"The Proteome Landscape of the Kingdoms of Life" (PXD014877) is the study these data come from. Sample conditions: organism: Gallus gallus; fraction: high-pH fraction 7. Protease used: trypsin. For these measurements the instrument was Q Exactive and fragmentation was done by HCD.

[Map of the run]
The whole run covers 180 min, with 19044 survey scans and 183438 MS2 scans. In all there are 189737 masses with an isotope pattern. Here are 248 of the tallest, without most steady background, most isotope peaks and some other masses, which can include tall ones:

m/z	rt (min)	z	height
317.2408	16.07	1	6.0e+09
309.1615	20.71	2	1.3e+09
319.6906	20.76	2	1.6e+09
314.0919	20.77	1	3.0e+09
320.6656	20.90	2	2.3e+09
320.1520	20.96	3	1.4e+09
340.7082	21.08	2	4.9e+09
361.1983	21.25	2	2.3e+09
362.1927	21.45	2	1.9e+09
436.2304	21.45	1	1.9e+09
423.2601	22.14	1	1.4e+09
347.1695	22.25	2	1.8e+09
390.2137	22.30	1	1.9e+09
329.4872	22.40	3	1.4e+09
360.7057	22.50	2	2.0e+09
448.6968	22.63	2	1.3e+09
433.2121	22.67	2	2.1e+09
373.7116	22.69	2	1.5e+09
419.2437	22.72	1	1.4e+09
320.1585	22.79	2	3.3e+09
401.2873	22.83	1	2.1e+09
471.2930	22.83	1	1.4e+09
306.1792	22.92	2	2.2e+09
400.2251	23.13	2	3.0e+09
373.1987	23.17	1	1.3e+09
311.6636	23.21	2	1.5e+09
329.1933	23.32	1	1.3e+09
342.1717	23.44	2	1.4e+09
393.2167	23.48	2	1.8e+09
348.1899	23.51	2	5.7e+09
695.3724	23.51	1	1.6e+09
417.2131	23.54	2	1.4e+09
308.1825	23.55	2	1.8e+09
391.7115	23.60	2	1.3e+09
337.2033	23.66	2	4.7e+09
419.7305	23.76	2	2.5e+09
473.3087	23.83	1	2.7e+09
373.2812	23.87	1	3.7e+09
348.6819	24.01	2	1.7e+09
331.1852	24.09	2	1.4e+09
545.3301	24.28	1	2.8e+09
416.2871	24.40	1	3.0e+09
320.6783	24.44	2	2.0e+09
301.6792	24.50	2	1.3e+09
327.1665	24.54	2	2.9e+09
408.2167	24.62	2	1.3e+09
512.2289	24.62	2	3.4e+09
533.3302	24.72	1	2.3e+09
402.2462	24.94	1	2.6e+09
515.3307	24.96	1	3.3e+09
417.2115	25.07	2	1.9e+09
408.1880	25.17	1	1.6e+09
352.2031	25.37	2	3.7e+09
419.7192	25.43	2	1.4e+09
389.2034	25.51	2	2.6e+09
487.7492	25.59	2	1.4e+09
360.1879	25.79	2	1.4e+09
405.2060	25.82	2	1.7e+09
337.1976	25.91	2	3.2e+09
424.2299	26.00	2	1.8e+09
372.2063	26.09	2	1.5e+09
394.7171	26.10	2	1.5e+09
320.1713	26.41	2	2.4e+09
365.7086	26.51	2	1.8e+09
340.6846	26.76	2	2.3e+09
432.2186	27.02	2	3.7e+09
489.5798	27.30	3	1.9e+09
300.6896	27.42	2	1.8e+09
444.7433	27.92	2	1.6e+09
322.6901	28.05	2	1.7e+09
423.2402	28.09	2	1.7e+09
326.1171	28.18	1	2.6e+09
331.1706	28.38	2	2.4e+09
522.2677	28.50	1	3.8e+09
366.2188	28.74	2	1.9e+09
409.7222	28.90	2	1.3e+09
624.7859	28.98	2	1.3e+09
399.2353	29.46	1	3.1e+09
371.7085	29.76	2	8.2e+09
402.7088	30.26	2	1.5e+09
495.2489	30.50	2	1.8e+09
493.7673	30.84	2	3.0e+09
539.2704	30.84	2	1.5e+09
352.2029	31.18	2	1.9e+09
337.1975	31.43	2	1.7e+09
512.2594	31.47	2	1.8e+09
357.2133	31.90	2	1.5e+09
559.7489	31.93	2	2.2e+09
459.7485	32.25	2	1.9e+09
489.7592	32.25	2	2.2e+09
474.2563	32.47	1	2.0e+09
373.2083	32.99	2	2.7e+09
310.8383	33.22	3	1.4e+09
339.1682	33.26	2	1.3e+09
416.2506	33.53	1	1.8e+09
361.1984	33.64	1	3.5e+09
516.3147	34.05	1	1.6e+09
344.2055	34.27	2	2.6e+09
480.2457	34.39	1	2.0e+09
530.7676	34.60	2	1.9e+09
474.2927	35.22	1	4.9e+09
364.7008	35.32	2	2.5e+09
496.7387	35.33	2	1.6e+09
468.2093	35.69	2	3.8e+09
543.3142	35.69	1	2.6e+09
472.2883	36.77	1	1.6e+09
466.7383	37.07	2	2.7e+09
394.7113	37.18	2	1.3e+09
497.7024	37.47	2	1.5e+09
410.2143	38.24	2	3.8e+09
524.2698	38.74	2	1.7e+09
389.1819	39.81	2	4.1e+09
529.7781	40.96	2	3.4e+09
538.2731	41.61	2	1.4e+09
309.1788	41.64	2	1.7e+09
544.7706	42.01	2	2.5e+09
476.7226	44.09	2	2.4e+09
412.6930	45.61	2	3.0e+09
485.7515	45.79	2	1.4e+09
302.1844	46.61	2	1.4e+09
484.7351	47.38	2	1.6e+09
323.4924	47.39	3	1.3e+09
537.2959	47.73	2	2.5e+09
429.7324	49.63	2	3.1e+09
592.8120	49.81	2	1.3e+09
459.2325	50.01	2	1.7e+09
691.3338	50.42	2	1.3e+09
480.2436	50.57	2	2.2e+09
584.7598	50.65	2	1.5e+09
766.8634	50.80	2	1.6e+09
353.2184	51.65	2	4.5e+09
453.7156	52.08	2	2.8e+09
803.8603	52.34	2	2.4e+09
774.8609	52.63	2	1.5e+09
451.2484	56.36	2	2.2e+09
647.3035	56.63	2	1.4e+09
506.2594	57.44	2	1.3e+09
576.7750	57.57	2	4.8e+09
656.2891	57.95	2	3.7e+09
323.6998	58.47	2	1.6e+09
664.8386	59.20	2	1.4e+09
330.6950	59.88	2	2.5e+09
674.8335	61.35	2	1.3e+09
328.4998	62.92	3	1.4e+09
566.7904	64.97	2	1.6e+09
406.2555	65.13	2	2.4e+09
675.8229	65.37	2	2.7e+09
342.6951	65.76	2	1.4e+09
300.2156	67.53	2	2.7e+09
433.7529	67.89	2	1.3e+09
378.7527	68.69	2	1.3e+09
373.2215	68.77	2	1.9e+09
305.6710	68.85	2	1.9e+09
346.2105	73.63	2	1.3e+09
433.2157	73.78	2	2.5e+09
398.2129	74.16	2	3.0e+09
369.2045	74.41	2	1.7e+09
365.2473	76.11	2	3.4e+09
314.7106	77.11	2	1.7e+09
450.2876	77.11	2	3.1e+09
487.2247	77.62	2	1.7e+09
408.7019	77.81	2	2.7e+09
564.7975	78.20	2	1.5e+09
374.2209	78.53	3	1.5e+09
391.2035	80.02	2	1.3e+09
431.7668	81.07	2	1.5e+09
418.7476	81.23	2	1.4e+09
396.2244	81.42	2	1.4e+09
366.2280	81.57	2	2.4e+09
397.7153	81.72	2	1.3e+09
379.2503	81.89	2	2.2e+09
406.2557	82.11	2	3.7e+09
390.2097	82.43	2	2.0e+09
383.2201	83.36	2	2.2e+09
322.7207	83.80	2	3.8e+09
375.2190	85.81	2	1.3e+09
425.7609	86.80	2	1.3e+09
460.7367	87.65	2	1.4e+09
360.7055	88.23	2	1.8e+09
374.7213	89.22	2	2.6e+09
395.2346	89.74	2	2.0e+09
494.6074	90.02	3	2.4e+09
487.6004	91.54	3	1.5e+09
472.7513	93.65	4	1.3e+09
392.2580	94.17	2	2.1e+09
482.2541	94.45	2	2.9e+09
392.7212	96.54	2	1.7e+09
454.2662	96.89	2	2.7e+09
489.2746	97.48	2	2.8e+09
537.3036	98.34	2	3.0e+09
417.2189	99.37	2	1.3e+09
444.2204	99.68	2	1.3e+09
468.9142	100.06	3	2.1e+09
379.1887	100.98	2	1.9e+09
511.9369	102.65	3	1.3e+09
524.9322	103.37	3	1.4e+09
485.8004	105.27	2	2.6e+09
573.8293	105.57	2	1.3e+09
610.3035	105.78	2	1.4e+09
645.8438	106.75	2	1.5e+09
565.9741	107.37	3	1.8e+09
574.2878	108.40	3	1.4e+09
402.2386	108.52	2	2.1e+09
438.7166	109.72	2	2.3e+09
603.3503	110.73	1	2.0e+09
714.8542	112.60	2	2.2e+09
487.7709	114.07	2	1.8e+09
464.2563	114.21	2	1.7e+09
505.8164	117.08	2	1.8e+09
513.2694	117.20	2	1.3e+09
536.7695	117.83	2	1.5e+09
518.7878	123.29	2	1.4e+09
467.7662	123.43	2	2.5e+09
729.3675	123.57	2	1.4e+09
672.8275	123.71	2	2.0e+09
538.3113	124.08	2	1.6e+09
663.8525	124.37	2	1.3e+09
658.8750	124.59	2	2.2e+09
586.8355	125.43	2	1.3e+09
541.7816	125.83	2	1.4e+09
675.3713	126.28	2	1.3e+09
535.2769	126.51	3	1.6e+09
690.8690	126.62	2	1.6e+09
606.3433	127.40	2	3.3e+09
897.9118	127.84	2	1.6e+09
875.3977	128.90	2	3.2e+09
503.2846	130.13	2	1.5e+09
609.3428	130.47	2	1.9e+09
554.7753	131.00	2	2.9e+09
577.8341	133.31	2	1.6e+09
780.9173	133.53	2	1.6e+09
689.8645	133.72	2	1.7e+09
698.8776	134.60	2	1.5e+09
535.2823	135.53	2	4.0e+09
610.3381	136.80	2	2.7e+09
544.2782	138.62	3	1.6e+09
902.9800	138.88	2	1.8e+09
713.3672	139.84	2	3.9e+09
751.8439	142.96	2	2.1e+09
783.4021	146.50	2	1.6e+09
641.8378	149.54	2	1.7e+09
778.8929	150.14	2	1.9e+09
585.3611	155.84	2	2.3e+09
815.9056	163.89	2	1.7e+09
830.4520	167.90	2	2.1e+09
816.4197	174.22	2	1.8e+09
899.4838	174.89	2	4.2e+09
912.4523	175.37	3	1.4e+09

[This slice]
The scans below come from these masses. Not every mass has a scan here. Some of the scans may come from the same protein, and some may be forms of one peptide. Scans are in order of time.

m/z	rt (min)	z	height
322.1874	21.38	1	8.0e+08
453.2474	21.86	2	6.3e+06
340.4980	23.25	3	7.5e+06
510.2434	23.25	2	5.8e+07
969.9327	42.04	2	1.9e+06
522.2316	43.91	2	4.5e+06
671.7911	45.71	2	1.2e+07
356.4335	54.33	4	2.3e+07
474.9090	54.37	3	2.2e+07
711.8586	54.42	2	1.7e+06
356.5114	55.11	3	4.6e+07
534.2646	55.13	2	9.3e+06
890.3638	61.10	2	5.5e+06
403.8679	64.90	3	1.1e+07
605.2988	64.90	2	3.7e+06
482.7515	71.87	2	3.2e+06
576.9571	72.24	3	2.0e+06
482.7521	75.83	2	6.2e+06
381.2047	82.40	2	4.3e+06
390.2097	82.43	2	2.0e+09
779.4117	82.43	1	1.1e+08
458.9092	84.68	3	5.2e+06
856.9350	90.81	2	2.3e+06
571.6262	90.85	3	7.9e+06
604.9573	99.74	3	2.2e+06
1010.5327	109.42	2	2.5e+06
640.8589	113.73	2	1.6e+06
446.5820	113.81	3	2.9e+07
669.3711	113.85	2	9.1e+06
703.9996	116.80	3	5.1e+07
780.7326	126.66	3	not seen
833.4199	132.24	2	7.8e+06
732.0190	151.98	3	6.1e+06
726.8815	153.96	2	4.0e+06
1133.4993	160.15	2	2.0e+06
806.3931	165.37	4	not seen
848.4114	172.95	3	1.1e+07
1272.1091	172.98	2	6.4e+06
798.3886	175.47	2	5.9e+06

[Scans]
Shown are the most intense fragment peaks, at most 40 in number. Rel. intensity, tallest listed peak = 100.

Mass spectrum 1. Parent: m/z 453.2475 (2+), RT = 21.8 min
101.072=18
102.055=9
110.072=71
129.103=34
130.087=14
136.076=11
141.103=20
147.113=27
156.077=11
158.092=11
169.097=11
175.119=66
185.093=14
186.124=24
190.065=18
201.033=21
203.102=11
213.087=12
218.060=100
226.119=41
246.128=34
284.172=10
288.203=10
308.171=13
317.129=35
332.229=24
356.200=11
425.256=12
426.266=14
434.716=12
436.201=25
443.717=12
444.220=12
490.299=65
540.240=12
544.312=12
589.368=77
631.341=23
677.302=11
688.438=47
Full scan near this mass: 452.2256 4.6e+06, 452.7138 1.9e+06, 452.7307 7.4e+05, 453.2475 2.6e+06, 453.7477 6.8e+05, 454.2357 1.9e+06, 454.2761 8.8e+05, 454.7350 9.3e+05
Peak assignments:
y1 +K 147.113
y2 +K(cam) 332.229
y4 +GT 490.299
y5 +V 589.368
y6 +V 688.438
b2 +GC(cam) 218.060
b3 +V 317.129
y1-H2O 129.103
y1-NH3 130.087
a2 190.065
Possible peptides:
1. GC(cam)VVGTK(cam)K (confidence 90%)
From: Large ribosomal subunit protein uL3 (RCJMB04_14e22, Q5ZJZ2)

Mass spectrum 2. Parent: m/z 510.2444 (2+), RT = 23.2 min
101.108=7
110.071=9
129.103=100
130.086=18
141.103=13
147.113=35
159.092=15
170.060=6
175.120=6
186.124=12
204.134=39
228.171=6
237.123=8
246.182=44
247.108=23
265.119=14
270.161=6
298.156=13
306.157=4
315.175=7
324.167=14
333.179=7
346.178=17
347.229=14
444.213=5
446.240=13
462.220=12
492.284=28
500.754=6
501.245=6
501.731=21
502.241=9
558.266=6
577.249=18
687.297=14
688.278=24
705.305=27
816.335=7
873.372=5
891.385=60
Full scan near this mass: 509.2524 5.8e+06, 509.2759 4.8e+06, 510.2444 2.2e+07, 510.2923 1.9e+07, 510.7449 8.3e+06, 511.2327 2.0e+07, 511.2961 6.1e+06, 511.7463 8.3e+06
Peak assignments:
y1 +K 147.113
y2 +G 204.134
y3 +E 333.179
y4 +E 462.220
y5 +D 577.249
y6 +Q 705.305
y7 +W 891.385
b4 558.266
b7 +EEG 873.372
y1-H2O 129.103
y1-NH3 130.086
y2-H2O 186.124
y4-H2O 444.213
y6-NH3 688.278
b2-NH3 298.156
a1 101.108
precursor-NH3²⁺ 501.731
immonium W 159.092
Possible peptides:
1. KWQDEEGK (confidence 99%)
From: Large ribosomal subunit protein uL3 (RCJMB04_14e22, Q5ZJZ2)

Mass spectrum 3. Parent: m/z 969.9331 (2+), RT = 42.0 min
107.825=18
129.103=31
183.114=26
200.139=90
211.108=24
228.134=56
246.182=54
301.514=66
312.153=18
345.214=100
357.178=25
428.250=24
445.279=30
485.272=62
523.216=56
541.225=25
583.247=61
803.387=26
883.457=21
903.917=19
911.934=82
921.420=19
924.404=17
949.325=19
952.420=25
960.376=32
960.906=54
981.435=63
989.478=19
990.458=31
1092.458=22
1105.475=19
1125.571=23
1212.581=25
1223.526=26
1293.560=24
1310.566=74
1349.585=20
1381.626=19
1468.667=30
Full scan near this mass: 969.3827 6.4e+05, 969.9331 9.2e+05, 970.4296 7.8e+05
Peak assignments:
y3 +PTK 345.214
y5 +GT(ph) 583.247
y8 +NNL 924.404
y9 +G 981.435
y11 +NQ 1223.526
y12 +S 1310.566
y13 +A 1381.626
y14 +S 1468.667
b2 +QV 228.134
b3 +E 357.178
y1-H2O 129.103
y4-H3PO4 428.250
y5-H3PO4 485.272
y9-H3PO4 883.457
y10-NH3 1092.458
y11-H3PO4 1125.571
y12-H3PO4 1212.581
y12-NH3 1293.560
b2-NH3 211.108
b5-NH3 541.225
a2 200.139
Possible peptides:
1. QVENSASNQGNNLGT(ph)PTK (confidence 98%)
From: non-specific serine/threonine protein kinase (BMP2K, E1C764)

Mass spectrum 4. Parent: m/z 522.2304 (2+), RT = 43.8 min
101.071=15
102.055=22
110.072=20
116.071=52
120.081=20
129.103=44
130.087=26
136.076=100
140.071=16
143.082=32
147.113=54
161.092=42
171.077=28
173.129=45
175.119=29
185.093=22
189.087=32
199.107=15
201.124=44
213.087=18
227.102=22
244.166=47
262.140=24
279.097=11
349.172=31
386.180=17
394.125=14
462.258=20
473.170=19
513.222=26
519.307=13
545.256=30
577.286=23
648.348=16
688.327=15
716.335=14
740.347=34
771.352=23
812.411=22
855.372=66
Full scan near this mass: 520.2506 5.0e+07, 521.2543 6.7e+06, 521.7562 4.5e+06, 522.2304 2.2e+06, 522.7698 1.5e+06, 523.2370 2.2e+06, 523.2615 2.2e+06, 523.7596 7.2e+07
Peak assignments:
y1 +K 147.113
y2 +D 262.140
y3 +S 349.172
y4 +L 462.258
y5 +D 577.286
y6 +Y 740.347
y7 +D 855.372
b2 +ST 189.087
y1-H2O 129.103
y1-NH3 130.087
b2-H2O 171.077
a2 161.092
precursor-H2O²⁺ 513.222
int LS-CO 173.129
int LS 201.124
int DY 279.097
int DYD 394.125
immonium Y 136.076
Possible peptides:
1. STDYDLSDK (confidence 99%)
From: Large ribosomal subunit protein uL3 (RCJMB04_14e22, Q5ZJZ2)

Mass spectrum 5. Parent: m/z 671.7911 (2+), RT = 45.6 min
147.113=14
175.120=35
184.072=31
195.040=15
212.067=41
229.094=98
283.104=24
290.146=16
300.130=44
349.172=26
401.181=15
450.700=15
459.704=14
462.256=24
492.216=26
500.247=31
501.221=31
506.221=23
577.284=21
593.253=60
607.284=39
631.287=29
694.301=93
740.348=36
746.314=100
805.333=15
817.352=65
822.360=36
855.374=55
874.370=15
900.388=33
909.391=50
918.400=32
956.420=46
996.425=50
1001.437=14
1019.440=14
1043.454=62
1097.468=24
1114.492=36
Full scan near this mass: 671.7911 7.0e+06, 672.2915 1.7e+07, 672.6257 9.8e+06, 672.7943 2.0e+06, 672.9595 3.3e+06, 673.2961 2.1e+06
Compared with scan 4, this peptide measures about 299.12 Da heavier. Recurring here: scan 4's y1, y3, y4, y5, y6 and y7.
Peak assignments:
y1 +K 147.113
y3 +SD 349.172
y4 +L 462.256
y5 +D 577.284
y6 +Y 740.348
y7 +D 855.374
y8 +T 956.420
y9 +S 1043.454
y10 +A 1114.492
b2 +NN 229.094
b3 +A 300.130
y10-NH3 1097.468
b2-NH3 212.067
b3-NH3 283.104
Possible peptides:
1. NNASTDYDLSDK (confidence 99%)
From: Large ribosomal subunit protein uL3 (RCJMB04_14e22, Q5ZJZ2)
Likely co-fragmented peptide: REDVMDATTSSQTSSEDR/3 at m/z 672.29, with y1 175.120, y2 290.146, b3 401.181, b4 500.247, y4 506.221, y5 593.253, b5 631.287, y6 694.301, b6 746.314, b7 817.352, y7 822.360, y8 909.391, b8 918.400, y9 996.425

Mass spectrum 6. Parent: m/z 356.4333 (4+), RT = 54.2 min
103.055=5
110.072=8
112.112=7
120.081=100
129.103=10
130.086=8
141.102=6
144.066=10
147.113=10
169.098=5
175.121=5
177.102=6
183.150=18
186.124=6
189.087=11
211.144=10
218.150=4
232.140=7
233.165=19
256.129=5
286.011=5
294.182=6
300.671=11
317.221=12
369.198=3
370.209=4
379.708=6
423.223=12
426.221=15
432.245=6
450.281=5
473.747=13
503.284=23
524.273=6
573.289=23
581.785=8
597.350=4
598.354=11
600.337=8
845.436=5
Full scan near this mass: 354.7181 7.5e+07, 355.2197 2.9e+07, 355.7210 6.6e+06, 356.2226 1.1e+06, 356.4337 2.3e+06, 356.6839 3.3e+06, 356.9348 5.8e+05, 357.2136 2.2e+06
Peak assignments:
y1 +R 175.121
y2 +G 232.140
y3 +H 369.198
y4 +G 426.221
y5 +F 573.289
y6²⁺ +K(cam) 379.708
y7 +S 845.436
y7²⁺ 423.223
y8²⁺ +T 473.747
y9²⁺ +T 524.273
y10²⁺ +D 581.785
a2 233.165
int TS 189.087
immonium H 110.072
immonium F 120.081
Possible peptides:
1. FIDTTSK(cam)FGHGR (confidence 90%)
From: Large ribosomal subunit protein uL3 (RCJMB04_14e22, Q5ZJZ2) (or a close relative)

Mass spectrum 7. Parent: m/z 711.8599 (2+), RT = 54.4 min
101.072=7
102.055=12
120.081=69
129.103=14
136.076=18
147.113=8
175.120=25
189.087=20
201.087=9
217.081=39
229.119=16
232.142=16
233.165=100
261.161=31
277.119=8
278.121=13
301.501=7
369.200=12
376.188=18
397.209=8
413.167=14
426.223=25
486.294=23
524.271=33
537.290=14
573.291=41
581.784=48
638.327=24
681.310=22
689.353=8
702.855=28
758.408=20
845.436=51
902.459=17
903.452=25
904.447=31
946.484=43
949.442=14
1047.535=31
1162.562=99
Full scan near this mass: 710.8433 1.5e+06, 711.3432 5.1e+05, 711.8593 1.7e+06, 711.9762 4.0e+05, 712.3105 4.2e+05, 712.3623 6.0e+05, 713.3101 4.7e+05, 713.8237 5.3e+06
The same neutral mass as scan 6, at another charge and at about the same time. The peaks in common include scan 6's y1, y2, y3, y4, y5, y7, y9²⁺ and y10²⁺.
Peak assignments:
y1 +R 175.120
y2 +G 232.142
y3 +H 369.200
y4 +G 426.223
y5 +F 573.291
y6 +K(cam) 758.408
y7 +S 845.436
y8 +T 946.484
y9 +T 1047.535
y9²⁺ 524.271
y10 +D 1162.562
y10²⁺ 581.784
y11²⁺ +I 638.327
b2 +FI 261.161
b3 +D 376.188
a2 233.165
precursor-H2O²⁺ 702.855
int TS 189.087
int DT 217.081
int ID 229.119
immonium F 120.081
Possible peptides:
1. FIDTTSK(cam)FGHGR (confidence 75%)
2. anything else (confidence 25%)
From: Large ribosomal subunit protein uL3 (RCJMB04_14e22, Q5ZJZ2) (or a close relative), if the peptide is right

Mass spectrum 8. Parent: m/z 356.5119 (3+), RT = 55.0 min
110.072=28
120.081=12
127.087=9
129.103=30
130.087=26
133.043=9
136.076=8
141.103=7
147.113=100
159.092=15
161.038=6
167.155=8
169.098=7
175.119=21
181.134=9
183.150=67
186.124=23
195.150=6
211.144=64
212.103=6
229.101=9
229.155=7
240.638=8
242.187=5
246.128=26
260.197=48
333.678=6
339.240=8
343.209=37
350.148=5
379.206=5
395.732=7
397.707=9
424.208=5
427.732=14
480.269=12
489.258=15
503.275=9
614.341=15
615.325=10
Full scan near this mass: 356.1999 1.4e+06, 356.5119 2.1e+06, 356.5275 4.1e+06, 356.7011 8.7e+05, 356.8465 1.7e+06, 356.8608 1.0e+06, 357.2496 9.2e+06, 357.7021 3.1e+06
Peak assignments:
y1 +R 175.119
y3 +PA 343.209
y4 +H 480.269
y4²⁺ 240.638
y5²⁺ +W 333.678
y7²⁺ +GA 397.707
a1 133.043
a2 246.128
immonium H 110.072
immonium W 159.092
Possible peptides:
1. C(cam)IGAWHPAR (confidence 99%)
From: Large ribosomal subunit protein uL3 (RCJMB04_14e22, Q5ZJZ2) (or a close relative)

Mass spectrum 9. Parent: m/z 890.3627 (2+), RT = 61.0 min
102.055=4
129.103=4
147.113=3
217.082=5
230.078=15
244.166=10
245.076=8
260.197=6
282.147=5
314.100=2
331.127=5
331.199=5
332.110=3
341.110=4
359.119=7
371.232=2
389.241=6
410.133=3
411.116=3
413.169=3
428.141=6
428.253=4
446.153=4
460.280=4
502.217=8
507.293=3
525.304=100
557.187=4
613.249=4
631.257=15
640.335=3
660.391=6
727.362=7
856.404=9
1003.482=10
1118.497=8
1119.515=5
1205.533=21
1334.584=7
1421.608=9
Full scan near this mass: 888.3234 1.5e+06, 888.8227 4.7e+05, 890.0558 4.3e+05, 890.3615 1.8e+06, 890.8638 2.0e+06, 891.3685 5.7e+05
Peak assignments:
y1 +K 147.113
y2 +P 244.166
y3 +S 331.199
y4 +P 428.253
y5 +P 525.304
y6 +D 640.335
y7 +S 727.362
y8 +E 856.404
y9 +F 1003.482
y10 +D 1118.497
y11 +S 1205.533
y12 +E 1334.584
y13 +S 1421.608
b3 +GGD 230.078
b4 +E 359.119
b5 +S 446.153
y1-H2O 129.103
y5-H2O 507.293
b4-H2O 341.110
b5-H2O 428.141
b6-H2O 557.187
a4 331.127
int ES 217.082
int DE 245.076
int PPS 282.147
int DES-H2O 314.100
int DES 332.110
immonium E 102.055
Possible peptides:
1. GGDESESDFESDPPSPK (confidence 99%)
From: non-specific serine/threonine protein kinase (BMP2K, E1C764)

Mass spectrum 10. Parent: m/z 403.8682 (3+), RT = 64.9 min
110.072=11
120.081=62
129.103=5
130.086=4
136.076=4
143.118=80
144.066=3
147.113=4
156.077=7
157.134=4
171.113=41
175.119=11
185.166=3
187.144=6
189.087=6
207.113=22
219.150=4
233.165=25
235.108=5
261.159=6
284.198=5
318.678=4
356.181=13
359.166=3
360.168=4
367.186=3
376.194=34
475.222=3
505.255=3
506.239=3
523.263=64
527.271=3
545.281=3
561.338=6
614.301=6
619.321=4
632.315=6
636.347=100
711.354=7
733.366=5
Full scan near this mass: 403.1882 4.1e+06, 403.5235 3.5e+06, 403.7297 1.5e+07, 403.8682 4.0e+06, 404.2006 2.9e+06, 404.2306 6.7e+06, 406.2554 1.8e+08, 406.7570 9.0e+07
Compared with scan 6, the neutral mass is about 213.12 Da lighter. Shifted by that mass, divided by the ion's charge: scan 6's y7 to 632.315 (y6 here), y8²⁺ to 367.186 (y7²⁺ here), y10²⁺ to 475.222 (y9²⁺ here).
Peak assignments:
y5 545.281
y6 +S 632.315
y7 +T 733.366
y7²⁺ 367.186
y9²⁺ +DT 475.222
b2 +FI 261.159
y6-H2O 614.301
a2 233.165
immonium H 110.072
immonium F 120.081
Possible peptides:
1. FIDTTSKFGHG (confidence 85%)
2. anything else (confidence 15%)
From: Large ribosomal subunit protein uL3 (RCJMB04_14e22, Q5ZJZ2) (or a close relative)

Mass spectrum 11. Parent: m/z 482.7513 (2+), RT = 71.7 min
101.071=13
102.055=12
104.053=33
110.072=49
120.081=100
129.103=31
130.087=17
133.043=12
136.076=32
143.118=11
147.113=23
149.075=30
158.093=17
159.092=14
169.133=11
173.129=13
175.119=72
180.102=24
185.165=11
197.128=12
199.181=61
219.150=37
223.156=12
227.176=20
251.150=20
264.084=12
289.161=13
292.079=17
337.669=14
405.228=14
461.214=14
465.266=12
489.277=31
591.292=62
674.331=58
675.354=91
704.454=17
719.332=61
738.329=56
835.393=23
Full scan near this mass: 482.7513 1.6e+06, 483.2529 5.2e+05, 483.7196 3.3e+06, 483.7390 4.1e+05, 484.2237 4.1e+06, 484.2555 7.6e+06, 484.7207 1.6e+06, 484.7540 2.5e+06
Peak assignments:
y1 +R 175.119
y3 +VM 405.228
y5 +GE 591.292
y6 +M(ox) 738.329
b2 +LL 227.176
y1-NH3 158.093
y6-CH4SO 674.331
a2 199.181
immonium E 102.055
immonium M 104.053
Possible peptides:
1. LLM(ox)GEVMR (confidence 98%)
From: V-type proton ATPase subunit D (ATP6V1D, A0A8V0ZBC9)

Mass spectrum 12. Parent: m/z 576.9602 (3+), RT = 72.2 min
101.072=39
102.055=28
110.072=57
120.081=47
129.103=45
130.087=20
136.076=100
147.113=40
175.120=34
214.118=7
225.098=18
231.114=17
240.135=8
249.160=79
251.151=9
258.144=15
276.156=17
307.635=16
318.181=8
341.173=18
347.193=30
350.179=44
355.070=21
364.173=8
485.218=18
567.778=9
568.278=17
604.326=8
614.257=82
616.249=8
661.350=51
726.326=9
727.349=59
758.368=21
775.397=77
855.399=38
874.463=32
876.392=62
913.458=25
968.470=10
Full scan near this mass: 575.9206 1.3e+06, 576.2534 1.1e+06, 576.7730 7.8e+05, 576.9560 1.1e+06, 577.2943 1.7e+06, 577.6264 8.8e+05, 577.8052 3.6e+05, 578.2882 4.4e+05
Peak assignments:
y1 +K 147.113
y2 +E 276.156
y3 +A 347.193
y6 +GTV 604.326
y7 +G 661.350
y8 +N 775.397
y9 +V 874.463
b2 +SH 225.098
b4 +LM(ox) 485.218
b5 +E 614.257
b5²⁺ 307.635
b6 +I 727.349
b6²⁺ 364.173
b7 +Q 855.399
y1-H2O 129.103
y1-NH3 130.087
y2-H2O 258.144
y8-NH3 758.368
int VN 214.118
int HL 251.151
immonium Q 101.072
immonium E 102.055
immonium H 110.072
Possible peptides:
1. SHLM(ox)EIQVNGGTVAEK (confidence 99%)
From: Large ribosomal subunit protein uL3 (RCJMB04_14e22, Q5ZJZ2)

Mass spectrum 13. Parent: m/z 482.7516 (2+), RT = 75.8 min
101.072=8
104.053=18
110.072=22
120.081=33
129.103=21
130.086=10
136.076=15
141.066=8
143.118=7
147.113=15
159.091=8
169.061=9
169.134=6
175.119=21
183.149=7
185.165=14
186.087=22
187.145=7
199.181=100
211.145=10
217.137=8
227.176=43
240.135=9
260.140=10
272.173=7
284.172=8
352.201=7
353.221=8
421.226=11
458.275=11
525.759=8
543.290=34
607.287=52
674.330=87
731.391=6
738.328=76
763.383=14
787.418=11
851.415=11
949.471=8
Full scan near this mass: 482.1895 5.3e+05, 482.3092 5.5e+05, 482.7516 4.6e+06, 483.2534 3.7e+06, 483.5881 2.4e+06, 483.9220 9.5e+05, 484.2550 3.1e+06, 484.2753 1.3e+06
The same precursor as scan 11, but 4 min later. A modification may sit on another residue here, which would move the fragments between the two sites. Recurring here: that scan's b2, y1 and y6.
Peak assignments:
y1 +R 175.119
y3 +VM(ox) 421.226
y5 +GE 607.287
y6 +M 738.328
y7 +L 851.415
b2 +LL 227.176
y5-CH4SO 543.290
y6-CH4SO 674.330
y7-CH4SO 787.418
a2 199.181
immonium M 104.053
Possible peptides:
1. LLMGEVM(ox)R (confidence 99%)
From: V-type proton ATPase subunit D (ATP6V1D, A0A8V0ZBC9)

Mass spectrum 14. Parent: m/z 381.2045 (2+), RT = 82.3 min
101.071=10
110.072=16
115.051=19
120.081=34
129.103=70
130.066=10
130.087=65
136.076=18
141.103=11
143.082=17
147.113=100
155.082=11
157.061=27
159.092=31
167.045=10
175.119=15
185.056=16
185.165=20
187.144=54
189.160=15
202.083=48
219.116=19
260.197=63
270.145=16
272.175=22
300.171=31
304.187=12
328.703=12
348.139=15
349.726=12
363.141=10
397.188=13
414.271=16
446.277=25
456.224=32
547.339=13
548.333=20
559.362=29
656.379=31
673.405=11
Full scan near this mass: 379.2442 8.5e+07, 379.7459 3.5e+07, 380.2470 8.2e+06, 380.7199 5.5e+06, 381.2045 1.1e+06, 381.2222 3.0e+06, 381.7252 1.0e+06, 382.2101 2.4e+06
Peak assignments:
y1 +K 147.113
y2 +L 260.197
y4 +GP 414.271
b3 +S(-h2o)FM 348.139
y1-H2O 129.103
y1-NH3 130.087
immonium F 120.081
Possible peptides:
1. S(-h2o)FMGPLK (confidence 80%)
2. anything else (confidence 20%)
From: Large ribosomal subunit protein uL3 (RCJMB04_14e22, Q5ZJZ2), if the peptide is right

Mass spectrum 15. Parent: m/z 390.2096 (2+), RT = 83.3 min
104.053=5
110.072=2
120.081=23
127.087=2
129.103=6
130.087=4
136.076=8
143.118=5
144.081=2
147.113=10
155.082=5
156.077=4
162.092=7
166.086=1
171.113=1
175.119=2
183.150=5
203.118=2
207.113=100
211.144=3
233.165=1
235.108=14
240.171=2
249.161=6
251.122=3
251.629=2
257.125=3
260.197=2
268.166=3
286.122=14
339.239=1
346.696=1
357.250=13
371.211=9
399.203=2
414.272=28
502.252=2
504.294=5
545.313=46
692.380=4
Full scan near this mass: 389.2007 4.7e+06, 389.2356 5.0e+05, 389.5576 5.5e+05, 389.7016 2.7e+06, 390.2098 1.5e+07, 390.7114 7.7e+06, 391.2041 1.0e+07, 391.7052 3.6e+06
Peak assignments:
y1 +K 147.113
y2 +L 260.197
y3 +P 357.250
y4 +G 414.272
y5 +M 545.313
y6 +F 692.380
y6²⁺ 346.696
b2 +SF 235.108
y1-H2O 129.103
y1-NH3 130.087
y3-H2O 339.239
a2 207.113
int GP-CO 127.087
int GP 155.082
int PL-CO 183.150
int PL 211.144
int GPL 268.166
int MGP 286.122
int MGPL 399.203
immonium M 104.053
immonium F 120.081
Possible peptides:
1. SFMGPLK (confidence 99%)
From: Large ribosomal subunit protein uL3 (RCJMB04_14e22, Q5ZJZ2)

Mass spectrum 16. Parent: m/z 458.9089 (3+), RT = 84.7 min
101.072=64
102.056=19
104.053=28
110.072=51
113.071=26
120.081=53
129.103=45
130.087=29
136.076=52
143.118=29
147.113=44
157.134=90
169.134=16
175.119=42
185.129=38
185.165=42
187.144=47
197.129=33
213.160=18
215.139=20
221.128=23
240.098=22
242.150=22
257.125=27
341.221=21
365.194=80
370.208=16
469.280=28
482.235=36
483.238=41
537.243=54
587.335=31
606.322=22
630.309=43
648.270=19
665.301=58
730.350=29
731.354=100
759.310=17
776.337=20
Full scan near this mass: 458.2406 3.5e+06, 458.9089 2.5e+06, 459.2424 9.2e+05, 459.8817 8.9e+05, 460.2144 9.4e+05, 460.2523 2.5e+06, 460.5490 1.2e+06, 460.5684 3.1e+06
Peak assignments:
y1 +R 175.119
y2 +W(kyn) 365.194
y4 +GD 537.243
y5 +Q 665.301
b2 +VL 213.160
b3 +Q 341.221
b4 +Q 469.280
y5-NH3 648.270
y6-NH3 776.337
a2 185.165
int LQQ 370.208
immonium Q 101.072
Possible peptides:
1. VLQQLQQGDW(kyn)R (confidence 90%)
From: non-specific serine/threonine protein kinase (BMP2K, E1C764)

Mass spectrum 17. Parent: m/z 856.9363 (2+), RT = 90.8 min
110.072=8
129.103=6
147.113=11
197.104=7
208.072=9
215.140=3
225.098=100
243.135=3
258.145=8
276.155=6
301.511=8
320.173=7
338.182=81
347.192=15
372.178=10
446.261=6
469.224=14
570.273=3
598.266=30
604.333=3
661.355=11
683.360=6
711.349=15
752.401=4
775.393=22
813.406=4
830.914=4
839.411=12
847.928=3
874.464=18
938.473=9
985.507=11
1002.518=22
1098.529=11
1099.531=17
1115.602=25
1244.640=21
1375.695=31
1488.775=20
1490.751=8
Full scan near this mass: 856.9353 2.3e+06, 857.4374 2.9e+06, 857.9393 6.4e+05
Relative to scan 12, this peptide measures about 16.00 Da lighter. Shared peaks include scan 12's b2, y1, y2, y3, y6, y7, y8 and y9. Moved by the same mass: that scan's b4 to 469.224, b5 to 598.266, b6 to 711.349, b7 to 839.411.
Peak assignments:
y1 +K 147.113
y2 +E 276.155
y3 +A 347.192
y4 +V 446.261
y6 +GT 604.333
y7 +G 661.355
y8 +N 775.393
y9 +V 874.464
y10 +Q 1002.518
y11 +I 1115.602
y12 +E 1244.640
y13 +M 1375.695
y14 +L 1488.775
y15²⁺ +H 813.406
b2 +SH 225.098
b3 +L 338.182
b4 +M 469.224
b5 +E 598.266
b6 +I 711.349
b7 +Q 839.411
b8 +V 938.473
y1-H2O 129.103
y2-H2O 258.145
y10-NH3 985.507
b3-H2O 320.173
a2 197.104
a5 570.273
a6 683.360
precursor-H2O²⁺ 847.928
int EI-CO 215.140
int EI 243.135
immonium H 110.072
Possible peptides:
1. SHLMEIQVNGGTVAEK (confidence 99%)
From: Large ribosomal subunit protein uL3 (RCJMB04_14e22, Q5ZJZ2)

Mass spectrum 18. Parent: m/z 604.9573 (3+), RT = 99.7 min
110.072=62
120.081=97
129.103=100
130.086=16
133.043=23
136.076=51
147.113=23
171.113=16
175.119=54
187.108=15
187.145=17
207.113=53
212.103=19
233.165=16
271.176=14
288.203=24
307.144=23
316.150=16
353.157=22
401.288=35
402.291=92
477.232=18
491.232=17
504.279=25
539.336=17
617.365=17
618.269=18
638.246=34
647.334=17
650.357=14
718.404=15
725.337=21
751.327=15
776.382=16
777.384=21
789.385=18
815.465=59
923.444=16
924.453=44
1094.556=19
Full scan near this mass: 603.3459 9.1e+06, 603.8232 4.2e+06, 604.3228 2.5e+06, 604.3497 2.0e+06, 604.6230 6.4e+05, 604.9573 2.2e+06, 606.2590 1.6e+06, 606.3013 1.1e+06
Peak assignments:
y1 +K 147.113
y2 +C(cam) 307.144
y5 +SDE 638.246
y6 +I 751.327
y10²⁺ 618.269
y12²⁺ +TI 725.337
y13²⁺ +K 789.385
y1-H2O 129.103
y1-NH3 130.086
a2 207.113
int ISD 316.150
immonium H 110.072
immonium F 120.081
immonium C(cam) 133.043
Possible peptides:
1. SFKTIFAEHISDEC(cam)K with an M+1 precursor (confidence 98%)
From: Large ribosomal subunit protein uL3 (RCJMB04_14e22, Q5ZJZ2)

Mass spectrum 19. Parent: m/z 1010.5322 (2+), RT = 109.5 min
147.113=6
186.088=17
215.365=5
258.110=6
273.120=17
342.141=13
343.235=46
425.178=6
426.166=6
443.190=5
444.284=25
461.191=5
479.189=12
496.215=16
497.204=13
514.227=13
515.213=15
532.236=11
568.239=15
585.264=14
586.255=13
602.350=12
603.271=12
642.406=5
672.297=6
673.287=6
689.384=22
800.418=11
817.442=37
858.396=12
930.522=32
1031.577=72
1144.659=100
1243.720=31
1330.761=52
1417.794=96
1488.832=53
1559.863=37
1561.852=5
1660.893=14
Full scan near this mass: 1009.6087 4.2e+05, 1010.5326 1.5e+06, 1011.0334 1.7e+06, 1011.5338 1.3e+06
Peak assignments:
y1 +K 147.113
y3 +PV 343.235
y4 +T 444.284
y6 +SA 602.350
y7 +S 689.384
y8 +Q 817.442
y9 +I 930.522
y10 +T 1031.577
y11 +L 1144.659
y12 +V 1243.720
y13 +S 1330.761
y14 +S 1417.794
y15 +A 1488.832
y16 +A 1559.863
y17 +T 1660.893
b2 +AN 186.088
b3 +S 273.120
b6 +STA 532.236
b7 +A 603.271
y8-NH3 800.418
b4-H2O 342.141
b5-H2O 443.190
b6-H2O 514.227
b6-NH3 515.213
b7-H2O 585.264
b7-NH3 586.255
b8-H2O 672.297
b8-NH3 673.287
b10-H2O 858.396
Possible peptides:
1. ANSSTAASSVLTIQSSATPVK (confidence 99%)
From: non-specific serine/threonine protein kinase (BMP2K, E1C764)

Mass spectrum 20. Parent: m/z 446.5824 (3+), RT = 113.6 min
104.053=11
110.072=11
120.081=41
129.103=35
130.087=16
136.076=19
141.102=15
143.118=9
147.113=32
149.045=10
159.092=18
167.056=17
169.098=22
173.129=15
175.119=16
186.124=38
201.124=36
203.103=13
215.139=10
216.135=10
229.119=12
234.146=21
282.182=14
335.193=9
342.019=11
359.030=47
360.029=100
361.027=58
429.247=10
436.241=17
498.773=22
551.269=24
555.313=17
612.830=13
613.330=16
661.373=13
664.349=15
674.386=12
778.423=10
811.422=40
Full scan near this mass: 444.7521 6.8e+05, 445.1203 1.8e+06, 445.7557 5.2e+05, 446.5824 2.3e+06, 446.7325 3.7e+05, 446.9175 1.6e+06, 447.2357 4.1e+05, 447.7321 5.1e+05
Peak assignments:
y1 +K 147.113
y2 +S 234.146
y3 +T 335.193
y4 +T 436.241
y5 +D 551.269
y6 +I 664.349
y7 +F 811.422
y8²⁺ +K(cam) 498.773
y9²⁺ +L 555.313
y10²⁺ +D 612.830
b2 +ID 229.119
b5 +LK(cam)F 674.386
y1-H2O 129.103
y1-NH3 130.087
y2-H2O 216.135
y3-H2O²⁺ 159.092
a2 201.124
int TT 203.103
immonium F 120.081
y10²⁺ isotope 613.330
Possible peptides:
1. IDLK(cam)FIDTTSK (confidence 90%)
From: Large ribosomal subunit protein uL3 (RCJMB04_14e22, Q5ZJZ2)

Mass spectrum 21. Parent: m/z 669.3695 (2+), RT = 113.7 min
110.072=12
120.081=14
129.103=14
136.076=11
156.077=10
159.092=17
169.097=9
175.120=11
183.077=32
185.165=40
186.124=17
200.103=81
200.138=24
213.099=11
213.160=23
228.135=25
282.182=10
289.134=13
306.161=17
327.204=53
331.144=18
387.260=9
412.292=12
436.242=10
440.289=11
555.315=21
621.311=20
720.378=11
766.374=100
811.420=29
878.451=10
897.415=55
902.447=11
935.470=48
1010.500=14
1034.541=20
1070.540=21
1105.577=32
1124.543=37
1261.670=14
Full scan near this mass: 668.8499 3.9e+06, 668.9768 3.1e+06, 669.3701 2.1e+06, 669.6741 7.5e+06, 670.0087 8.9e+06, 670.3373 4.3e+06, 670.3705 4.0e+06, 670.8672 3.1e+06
Peak assignments:
y4 436.242
y7 +FID 811.420
y9²⁺ +LK(cam) 555.315
y1-H2O 129.103
immonium F 120.081
Possible peptides:
1. IDLK(cam)FIDTTSK (confidence 40%)
2. anything else (confidence 60%)
From: Large ribosomal subunit protein uL3 (RCJMB04_14e22, Q5ZJZ2), if the peptide is right

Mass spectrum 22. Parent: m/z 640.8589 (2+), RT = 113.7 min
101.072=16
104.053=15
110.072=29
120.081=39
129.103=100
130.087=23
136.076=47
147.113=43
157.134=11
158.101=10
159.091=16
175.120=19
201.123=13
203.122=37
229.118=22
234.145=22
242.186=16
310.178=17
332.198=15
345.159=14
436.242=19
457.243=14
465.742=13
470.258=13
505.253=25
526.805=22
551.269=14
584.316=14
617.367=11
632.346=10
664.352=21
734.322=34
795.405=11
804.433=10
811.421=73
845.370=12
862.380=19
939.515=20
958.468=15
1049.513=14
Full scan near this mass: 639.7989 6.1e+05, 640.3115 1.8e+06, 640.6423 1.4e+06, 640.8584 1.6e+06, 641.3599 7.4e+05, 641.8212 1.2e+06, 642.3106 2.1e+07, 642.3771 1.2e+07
Relative to scan 20, the neutral mass is about 57.02 Da lighter. The peaks in common include scan 20's b2, y1, y2, y4, y5, y6 and y7. Shifted by that mass, divided by the ion's charge: scan 20's b5 to 617.367, y8²⁺ to 470.258, y9²⁺ to 526.805, y10²⁺ to 584.316.
Peak assignments:
y1 +K 147.113
y2 +S 234.145
y4 +TT 436.242
y5 +D 551.269
y6 +I 664.352
y7 +F 811.421
y8 +K 939.515
y8²⁺ 470.258
y9²⁺ +L 526.805
y10²⁺ +D 584.316
b2 +ID 229.118
b5 +LKF 617.367
y1-H2O 129.103
y1-NH3 130.087
a2 201.123
precursor-NH3²⁺ 632.346
int LK 242.186
immonium F 120.081
Possible peptides:
1. IDLKFIDTTSK (confidence 99%)
From: Large ribosomal subunit protein uL3 (RCJMB04_14e22, Q5ZJZ2)

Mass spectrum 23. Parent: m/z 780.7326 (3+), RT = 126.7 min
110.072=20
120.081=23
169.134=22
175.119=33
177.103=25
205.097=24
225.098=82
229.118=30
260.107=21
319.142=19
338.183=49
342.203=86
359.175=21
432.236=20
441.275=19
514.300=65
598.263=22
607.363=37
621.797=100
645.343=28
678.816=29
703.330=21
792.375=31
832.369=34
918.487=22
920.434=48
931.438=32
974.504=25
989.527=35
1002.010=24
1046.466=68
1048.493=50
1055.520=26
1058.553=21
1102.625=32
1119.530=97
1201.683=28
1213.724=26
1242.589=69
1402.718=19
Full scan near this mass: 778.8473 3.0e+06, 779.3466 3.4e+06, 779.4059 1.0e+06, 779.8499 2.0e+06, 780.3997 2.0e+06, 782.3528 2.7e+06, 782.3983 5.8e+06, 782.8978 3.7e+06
Compared with scan 17, the neutral mass is about 627.32 Da heavier. Shared peaks include that scan's b2, b3 and b5. Moved by the same mass: scan 17's y3 to 974.504 (y8 here), y8 to 1402.718 (y13 here).
Peak assignments:
y1 +R 175.119
y3 +WA 432.236
y8 974.504
y13 1402.718
y18²⁺ 1002.010
y19²⁺ +L 1058.553
b2 +SH 225.098
b3 +L 338.183
b5 +ME 598.263
immonium H 110.072
Possible peptides:
1. SHLMEIQVNGGTVAEKVDWAR (confidence 90%)
From: Large ribosomal subunit protein uL3 (RCJMB04_14e22, Q5ZJZ2)

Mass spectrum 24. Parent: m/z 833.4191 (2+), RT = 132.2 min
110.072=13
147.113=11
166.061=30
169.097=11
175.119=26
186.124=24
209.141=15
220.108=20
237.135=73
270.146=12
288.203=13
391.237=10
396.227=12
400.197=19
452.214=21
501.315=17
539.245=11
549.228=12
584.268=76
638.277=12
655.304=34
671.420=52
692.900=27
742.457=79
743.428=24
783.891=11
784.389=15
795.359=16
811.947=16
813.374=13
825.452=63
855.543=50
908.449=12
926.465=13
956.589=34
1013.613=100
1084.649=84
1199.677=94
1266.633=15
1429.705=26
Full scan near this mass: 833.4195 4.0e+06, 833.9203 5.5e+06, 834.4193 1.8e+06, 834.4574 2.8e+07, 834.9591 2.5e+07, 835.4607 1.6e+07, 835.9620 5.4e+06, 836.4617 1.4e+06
Peak assignments:
y1 +K 147.113
y3 +ML 391.237
y11 1266.633
y12 +Y 1429.705
y13²⁺ +H 783.891
b2 +VH 237.135
b3 +Y 400.197
a2 209.141
immonium H 110.072
y13²⁺ isotope 784.389
Possible peptides:
1. VHYGEVTNDFIMLK (confidence 45%)
2. VHYGEVTNDFLMLK (confidence 45%)
From: Large ribosomal subunit protein uL3 (RCJMB04_14e22, Q5ZJZ2)

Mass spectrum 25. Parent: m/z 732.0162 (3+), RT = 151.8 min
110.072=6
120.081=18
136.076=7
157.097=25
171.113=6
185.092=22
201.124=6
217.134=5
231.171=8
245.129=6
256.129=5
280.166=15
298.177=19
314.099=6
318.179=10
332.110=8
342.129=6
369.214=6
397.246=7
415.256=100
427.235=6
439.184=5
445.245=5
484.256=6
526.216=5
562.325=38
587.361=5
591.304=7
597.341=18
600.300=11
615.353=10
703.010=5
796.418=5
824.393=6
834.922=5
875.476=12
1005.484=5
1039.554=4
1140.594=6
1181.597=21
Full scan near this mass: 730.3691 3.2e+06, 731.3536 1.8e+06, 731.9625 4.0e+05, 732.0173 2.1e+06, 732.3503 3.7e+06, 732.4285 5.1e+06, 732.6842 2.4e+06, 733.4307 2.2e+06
Peak assignments:
y6 600.300
y8 +SH 824.393
y11 +PFI 1181.597
y11²⁺ 591.304
y16²⁺ 834.922
y19²⁺ +PED 1005.484
y20³⁺ +P 703.010
b2 +SP 185.092
b5 +PED 526.216
a2 157.097
int PED 342.129
int PPED 439.184
int PFIS 445.245
immonium H 110.072
immonium F 120.081
Possible peptides:
1. SPPEDPFGSVPFISHPDSPGK (confidence 90%)
From: non-specific serine/threonine protein kinase (BMP2K, E1C764)

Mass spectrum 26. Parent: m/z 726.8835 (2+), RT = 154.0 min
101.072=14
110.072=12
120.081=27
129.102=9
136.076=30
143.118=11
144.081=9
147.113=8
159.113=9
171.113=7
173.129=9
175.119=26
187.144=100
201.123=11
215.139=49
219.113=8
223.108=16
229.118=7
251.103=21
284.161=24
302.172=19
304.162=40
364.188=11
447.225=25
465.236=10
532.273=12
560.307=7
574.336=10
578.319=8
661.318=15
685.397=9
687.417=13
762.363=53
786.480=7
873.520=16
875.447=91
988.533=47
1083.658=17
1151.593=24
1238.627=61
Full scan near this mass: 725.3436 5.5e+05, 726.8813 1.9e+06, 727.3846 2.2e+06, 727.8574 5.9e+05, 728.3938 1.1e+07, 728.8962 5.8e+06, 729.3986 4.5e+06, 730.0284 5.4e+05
Peak assignments:
y1 +R 175.119
y2 +E 304.162
y4 +LD 532.273
y5 +E 661.318
y6 +T 762.363
y7 +I 875.447
y8 +I 988.533
y9 +Y 1151.593
y10 +S 1238.627
b2 +TL 215.139
b3 +S 302.172
b4 +Y 465.236
b5 +I 578.319
b3-H2O 284.161
b4-H2O 447.225
b5-H2O 560.307
a2 187.144
int LS-CO 173.129
int LS 201.123
int SY-CO 223.108
int LD 229.118
int SY 251.103
int LSY 364.188
immonium Y 136.076
Possible peptides:
1. TLSYIITELDER (confidence 99%)
From: V-type proton ATPase subunit D (ATP6V1D, A0A8V0ZBC9)

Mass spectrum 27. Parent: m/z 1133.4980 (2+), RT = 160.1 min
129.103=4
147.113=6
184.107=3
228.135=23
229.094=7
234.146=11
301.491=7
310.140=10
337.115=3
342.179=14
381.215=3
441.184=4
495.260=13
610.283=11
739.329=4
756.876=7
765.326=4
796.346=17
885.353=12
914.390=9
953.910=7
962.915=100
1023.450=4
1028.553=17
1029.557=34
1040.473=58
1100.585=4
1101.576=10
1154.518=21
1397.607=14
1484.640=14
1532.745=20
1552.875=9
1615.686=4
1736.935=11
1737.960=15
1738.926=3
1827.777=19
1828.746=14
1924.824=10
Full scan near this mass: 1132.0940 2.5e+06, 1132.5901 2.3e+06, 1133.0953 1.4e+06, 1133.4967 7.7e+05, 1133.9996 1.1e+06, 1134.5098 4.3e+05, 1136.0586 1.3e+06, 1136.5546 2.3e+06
Peak assignments:
y1 +K 147.113
y2 +S 234.146
y3 +F 381.215
y4 +N 495.260
y5 +D 610.283
y6 +E 739.329
y7 +G 796.346
y9 +PF 1040.473
y10 +N 1154.518
y12 +GW 1397.607
y13 +S 1484.640
y14 +M 1615.686
y16 +PD 1827.777
y16²⁺ 914.390
y17 +P 1924.824
y17²⁺ 962.915
b2 +IN 228.135
b3 +N 342.179
y1-H2O 129.103
y9-NH3 1023.450
y17-H2O²⁺ 953.910
b7-NH3 765.326
int NN 229.094
int PPD 310.140
int PPDM 441.184
Possible peptides:
1. INNPPDMSGWNPFGEDNFSK (confidence 99%)
From: non-specific serine/threonine protein kinase (BMP2K, E1C764)

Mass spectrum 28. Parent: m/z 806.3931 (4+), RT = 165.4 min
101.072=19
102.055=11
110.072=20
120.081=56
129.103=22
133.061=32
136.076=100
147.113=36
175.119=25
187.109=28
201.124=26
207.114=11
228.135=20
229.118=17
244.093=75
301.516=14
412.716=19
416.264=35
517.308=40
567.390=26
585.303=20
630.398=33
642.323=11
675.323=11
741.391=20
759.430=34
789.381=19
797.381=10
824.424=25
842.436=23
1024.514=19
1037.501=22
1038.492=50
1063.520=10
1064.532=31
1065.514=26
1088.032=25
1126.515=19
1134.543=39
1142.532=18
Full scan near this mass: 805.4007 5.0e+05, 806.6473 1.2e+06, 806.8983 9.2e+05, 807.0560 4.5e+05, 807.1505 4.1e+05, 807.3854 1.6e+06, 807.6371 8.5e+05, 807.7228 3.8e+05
Peak assignments:
y1 +R 175.119
y4 +GLA 416.264
y5 +T 517.308
y6 +L 630.398
y7 +E 759.430
y20²⁺ 1134.543
b5 585.303
b6 +G 642.323
b7 +V 741.391
b8 +T 842.436
y13-H2O²⁺ 675.323
b8-H2O 824.424
b8-H2O²⁺ 412.716
b21-NH3²⁺ 1142.532
int VT 201.124
int VAG 228.135
int EGG 244.093
immonium Q 101.072
immonium E 102.055
immonium H 110.072
immonium F 120.081
immonium Y 136.076
Possible peptides:
1. K(cam)DNVAGVTLPVFEHYQEGGDSYELTGLAR (confidence 20%)
2. (cam)-KDNVAGVTLPVFEHYQEGGDSYELTGLAR (confidence 10%)
3. KD(cam)NVAGVTLPVFEHYQEGGDSYELTGLAR (confidence 5%)
4. anything else (confidence 65%)
From: V-type proton ATPase subunit D (ATP6V1D, A0A8V0ZBC9), if the peptide is right

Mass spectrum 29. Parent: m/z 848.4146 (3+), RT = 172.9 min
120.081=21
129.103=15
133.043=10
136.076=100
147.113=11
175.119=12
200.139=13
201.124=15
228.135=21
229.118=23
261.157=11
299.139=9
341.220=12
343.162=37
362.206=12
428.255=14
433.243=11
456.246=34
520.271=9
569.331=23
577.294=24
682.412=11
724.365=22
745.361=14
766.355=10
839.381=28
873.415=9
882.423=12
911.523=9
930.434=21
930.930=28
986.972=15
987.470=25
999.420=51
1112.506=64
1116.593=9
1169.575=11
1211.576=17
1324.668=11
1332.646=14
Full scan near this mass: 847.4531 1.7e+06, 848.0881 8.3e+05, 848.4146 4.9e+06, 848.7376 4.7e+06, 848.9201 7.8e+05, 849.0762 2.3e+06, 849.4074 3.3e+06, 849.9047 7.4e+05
Peak assignments:
y1 +K 147.113
y2 +N 261.157
y3 +T 362.206
y4 +A 433.243
y5 +S 520.271
y6 +G 577.294
y7 +F 724.365
y8 +D 839.381
y9 +C(cam) 999.420
y10 +L 1112.506
y11 +V 1211.576
b2 +VE 229.118
b3 +N 343.162
b4 +I 456.246
b5 +L 569.331
b6 +L 682.412
b11 1169.575
b12 +Y 1332.646
y1-H2O 129.103
a2 201.124
int NI-CO 200.139
int NI 228.135
int NIL 341.220
immonium F 120.081
immonium C(cam) 133.043
immonium Y 136.076
Possible peptides:
1. VENILLNDSGNYVLC(cam)DFGSATNK (confidence 90%)
From: non-specific serine/threonine protein kinase (BMP2K, E1C764)

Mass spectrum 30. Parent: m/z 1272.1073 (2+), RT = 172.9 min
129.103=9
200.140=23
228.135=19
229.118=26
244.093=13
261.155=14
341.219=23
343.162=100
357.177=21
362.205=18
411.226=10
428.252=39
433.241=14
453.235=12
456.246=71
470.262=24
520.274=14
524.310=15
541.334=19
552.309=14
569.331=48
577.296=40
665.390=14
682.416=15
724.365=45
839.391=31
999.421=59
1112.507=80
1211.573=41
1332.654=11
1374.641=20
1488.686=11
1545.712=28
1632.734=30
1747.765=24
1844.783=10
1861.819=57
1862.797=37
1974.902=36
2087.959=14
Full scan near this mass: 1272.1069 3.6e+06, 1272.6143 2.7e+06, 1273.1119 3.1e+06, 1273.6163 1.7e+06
Same neutral mass as scan 29, in a different charge state and at about the same time. Recurring here: that scan's y4, y5, y6, y7, y8, y9, y10 and y11.
Peak assignments:
y2 +NK 261.155
y3 +T 362.205
y4 +A 433.241
y5 +S 520.274
y6 +G 577.296
y7 +F 724.365
y8 +D 839.391
y9 +C(cam) 999.421
y10 +L 1112.507
y11 +V 1211.573
y12 +Y 1374.641
y13 +N 1488.686
y14 +G 1545.712
y15 +S 1632.734
y16 +D 1747.765
y17 +N 1861.819
y18 +L 1974.902
y19 +L 2087.959
b2 +VE 229.118
b3 +N 343.162
b4 +I 456.246
b5 +L 569.331
b6 +L 682.416
b12 1332.654
y1-H2O 129.103
y17-NH3 1844.783
b5-NH3 552.309
b6-NH3 665.390
a4 428.252
a5 541.334
int NI-CO 200.140
int NI 228.135
int EN 244.093
int NIL 341.219
int ENI 357.177
int ENIL 470.262
Possible peptides:
1. VENILLNDSGNYVLC(cam)DFGSATNK (confidence 99%)
From: non-specific serine/threonine protein kinase (BMP2K, E1C764)

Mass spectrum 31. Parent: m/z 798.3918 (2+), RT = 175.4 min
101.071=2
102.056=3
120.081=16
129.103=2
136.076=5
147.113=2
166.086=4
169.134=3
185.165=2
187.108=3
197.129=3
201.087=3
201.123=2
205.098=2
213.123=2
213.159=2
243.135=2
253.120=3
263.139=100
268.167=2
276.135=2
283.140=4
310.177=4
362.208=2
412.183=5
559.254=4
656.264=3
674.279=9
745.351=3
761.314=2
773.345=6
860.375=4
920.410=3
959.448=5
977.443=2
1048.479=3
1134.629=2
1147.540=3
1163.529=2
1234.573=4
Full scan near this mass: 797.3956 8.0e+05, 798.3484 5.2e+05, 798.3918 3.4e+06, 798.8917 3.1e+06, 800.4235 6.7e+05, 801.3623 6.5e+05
Peak assignments:
y1 +F 166.086
y2 +P 263.139
y3 +V 362.208
b2 +VS 187.108
b7 745.351
b8 +D 860.375
b9 +V 959.448
b11 +FG 1163.529
b12 +A 1234.573
int VP-CO 169.134
int VP 197.129
int FG 205.098
int AVP 268.167
int FGA 276.135
int PGQ 283.140
int PGQE 412.183
int PGQEF 559.254
int PGQEFD 674.279
immonium Q 101.071
immonium E 102.056
immonium F 120.081
Possible peptides:
1. VSPGQEFDVFGAVPF (confidence 99%)
From: non-specific serine/threonine protein kinase (BMP2K, E1C764)

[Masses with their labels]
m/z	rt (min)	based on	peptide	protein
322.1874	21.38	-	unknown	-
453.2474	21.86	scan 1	GC(cam)VVGTK(cam)K	Large ribosomal subunit protein uL3 (Q5ZJZ2)
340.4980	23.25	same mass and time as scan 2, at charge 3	KWQDEEGK	Large ribosomal subunit protein uL3 (Q5ZJZ2)
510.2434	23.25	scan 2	KWQDEEGK	Large ribosomal subunit protein uL3 (Q5ZJZ2)
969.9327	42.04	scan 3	QVENSASNQGNNLGT(ph)PTK	BMP2K
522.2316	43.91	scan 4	STDYDLSDK	Large ribosomal subunit protein uL3 (Q5ZJZ2)
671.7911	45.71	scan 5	NNASTDYDLSDK	Large ribosomal subunit protein uL3 (Q5ZJZ2)
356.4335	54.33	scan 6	FIDTTSK(cam)FGHGR	Large ribosomal subunit protein uL3 (Q5ZJZ2) (or a close relative)
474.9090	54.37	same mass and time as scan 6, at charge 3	FIDTTSK(cam)FGHGR	Large ribosomal subunit protein uL3 (Q5ZJZ2) (or a close relative)
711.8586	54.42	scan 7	FIDTTSK(cam)FGHGR (uncertain)	Large ribosomal subunit protein uL3 (Q5ZJZ2) (or a close relative), if the peptide is right
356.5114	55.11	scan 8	C(cam)IGAWHPAR	Large ribosomal subunit protein uL3 (Q5ZJZ2) (or a close relative)
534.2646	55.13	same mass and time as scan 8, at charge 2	C(cam)IGAWHPAR	Large ribosomal subunit protein uL3 (Q5ZJZ2) (or a close relative)
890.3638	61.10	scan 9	GGDESESDFESDPPSPK	BMP2K
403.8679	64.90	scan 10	FIDTTSKFGHG	Large ribosomal subunit protein uL3 (Q5ZJZ2) (or a close relative)
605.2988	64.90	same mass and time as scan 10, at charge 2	FIDTTSKFGHG	Large ribosomal subunit protein uL3 (Q5ZJZ2) (or a close relative)
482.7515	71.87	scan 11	LLM(ox)GEVMR	ATP6V1D
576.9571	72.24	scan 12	SHLM(ox)EIQVNGGTVAEK	Large ribosomal subunit protein uL3 (Q5ZJZ2)
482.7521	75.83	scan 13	LLMGEVM(ox)R	ATP6V1D
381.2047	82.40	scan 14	S(-h2o)FMGPLK (uncertain)	Large ribosomal subunit protein uL3 (Q5ZJZ2), if the peptide is right
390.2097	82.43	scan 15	SFMGPLK	Large ribosomal subunit protein uL3 (Q5ZJZ2)
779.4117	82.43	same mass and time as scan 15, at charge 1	SFMGPLK	Large ribosomal subunit protein uL3 (Q5ZJZ2)
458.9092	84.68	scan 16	VLQQLQQGDW(kyn)R	BMP2K
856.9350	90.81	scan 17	SHLMEIQVNGGTVAEK	Large ribosomal subunit protein uL3 (Q5ZJZ2)
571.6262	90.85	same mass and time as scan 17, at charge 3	SHLMEIQVNGGTVAEK	Large ribosomal subunit protein uL3 (Q5ZJZ2)
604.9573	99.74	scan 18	SFKTIFAEHISDEC(cam)K with an M+1 precursor	Large ribosomal subunit protein uL3 (Q5ZJZ2)
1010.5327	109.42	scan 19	ANSSTAASSVLTIQSSATPVK	BMP2K
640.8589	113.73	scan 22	IDLKFIDTTSK	Large ribosomal subunit protein uL3 (Q5ZJZ2)
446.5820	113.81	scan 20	IDLK(cam)FIDTTSK	Large ribosomal subunit protein uL3 (Q5ZJZ2)
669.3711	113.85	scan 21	IDLK(cam)FIDTTSK (only a guess)	Large ribosomal subunit protein uL3 (Q5ZJZ2), if the peptide is right
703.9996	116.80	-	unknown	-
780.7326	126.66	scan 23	SHLMEIQVNGGTVAEKVDWAR	Large ribosomal subunit protein uL3 (Q5ZJZ2)
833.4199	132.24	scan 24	VHYGEVTNDFIMLK (I or L uncertain)	Large ribosomal subunit protein uL3 (Q5ZJZ2)
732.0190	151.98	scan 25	SPPEDPFGSVPFISHPDSPGK	BMP2K
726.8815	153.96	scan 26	TLSYIITELDER	ATP6V1D
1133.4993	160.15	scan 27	INNPPDMSGWNPFGEDNFSK	BMP2K
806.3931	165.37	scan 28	K(cam)DNVAGVTLPVFEHYQEGGDSYELTGLAR (only a guess)	ATP6V1D, if the peptide is right
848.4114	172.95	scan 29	VENILLNDSGNYVLC(cam)DFGSATNK	BMP2K
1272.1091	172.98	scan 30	VENILLNDSGNYVLC(cam)DFGSATNK	BMP2K
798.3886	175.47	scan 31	VSPGQEFDVFGAVPF	BMP2K

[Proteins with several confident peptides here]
- Scans 1, 2, 4, 5, 6, 8, 10, 12, 15, 17, 18, 20, 22, 23 and 24: 13 peptides of Large ribosomal subunit protein uL3 (RCJMB04_14e22, Q5ZJZ2). These scans cover residues 101-115, 136-143, 178-198, 253-261, 301-312, 321-342, 363-378 and 387-393 of its 403 residues. 3 of the peptides could also come from a close relative. Scans 7, 14 and 21 may belong here too.
- Scans 3, 9, 16, 19, 25, 27, 29, 30 and 31: 8 peptides of non-specific serine/threonine protein kinase (BMP2K, E1C764). These scans cover residues 175-197, 368-388, 428-438, 573-592, 631-669, 694-710 and 812-826 of its 1121 residues.
- Scans 11, 13 and 26: 2 peptides of V-type proton ATPase subunit D (ATP6V1D, A0A8V0ZBC9). These scans cover residues 38-45 and 165-176 of its 229 residues. Scan 28 may belong here too.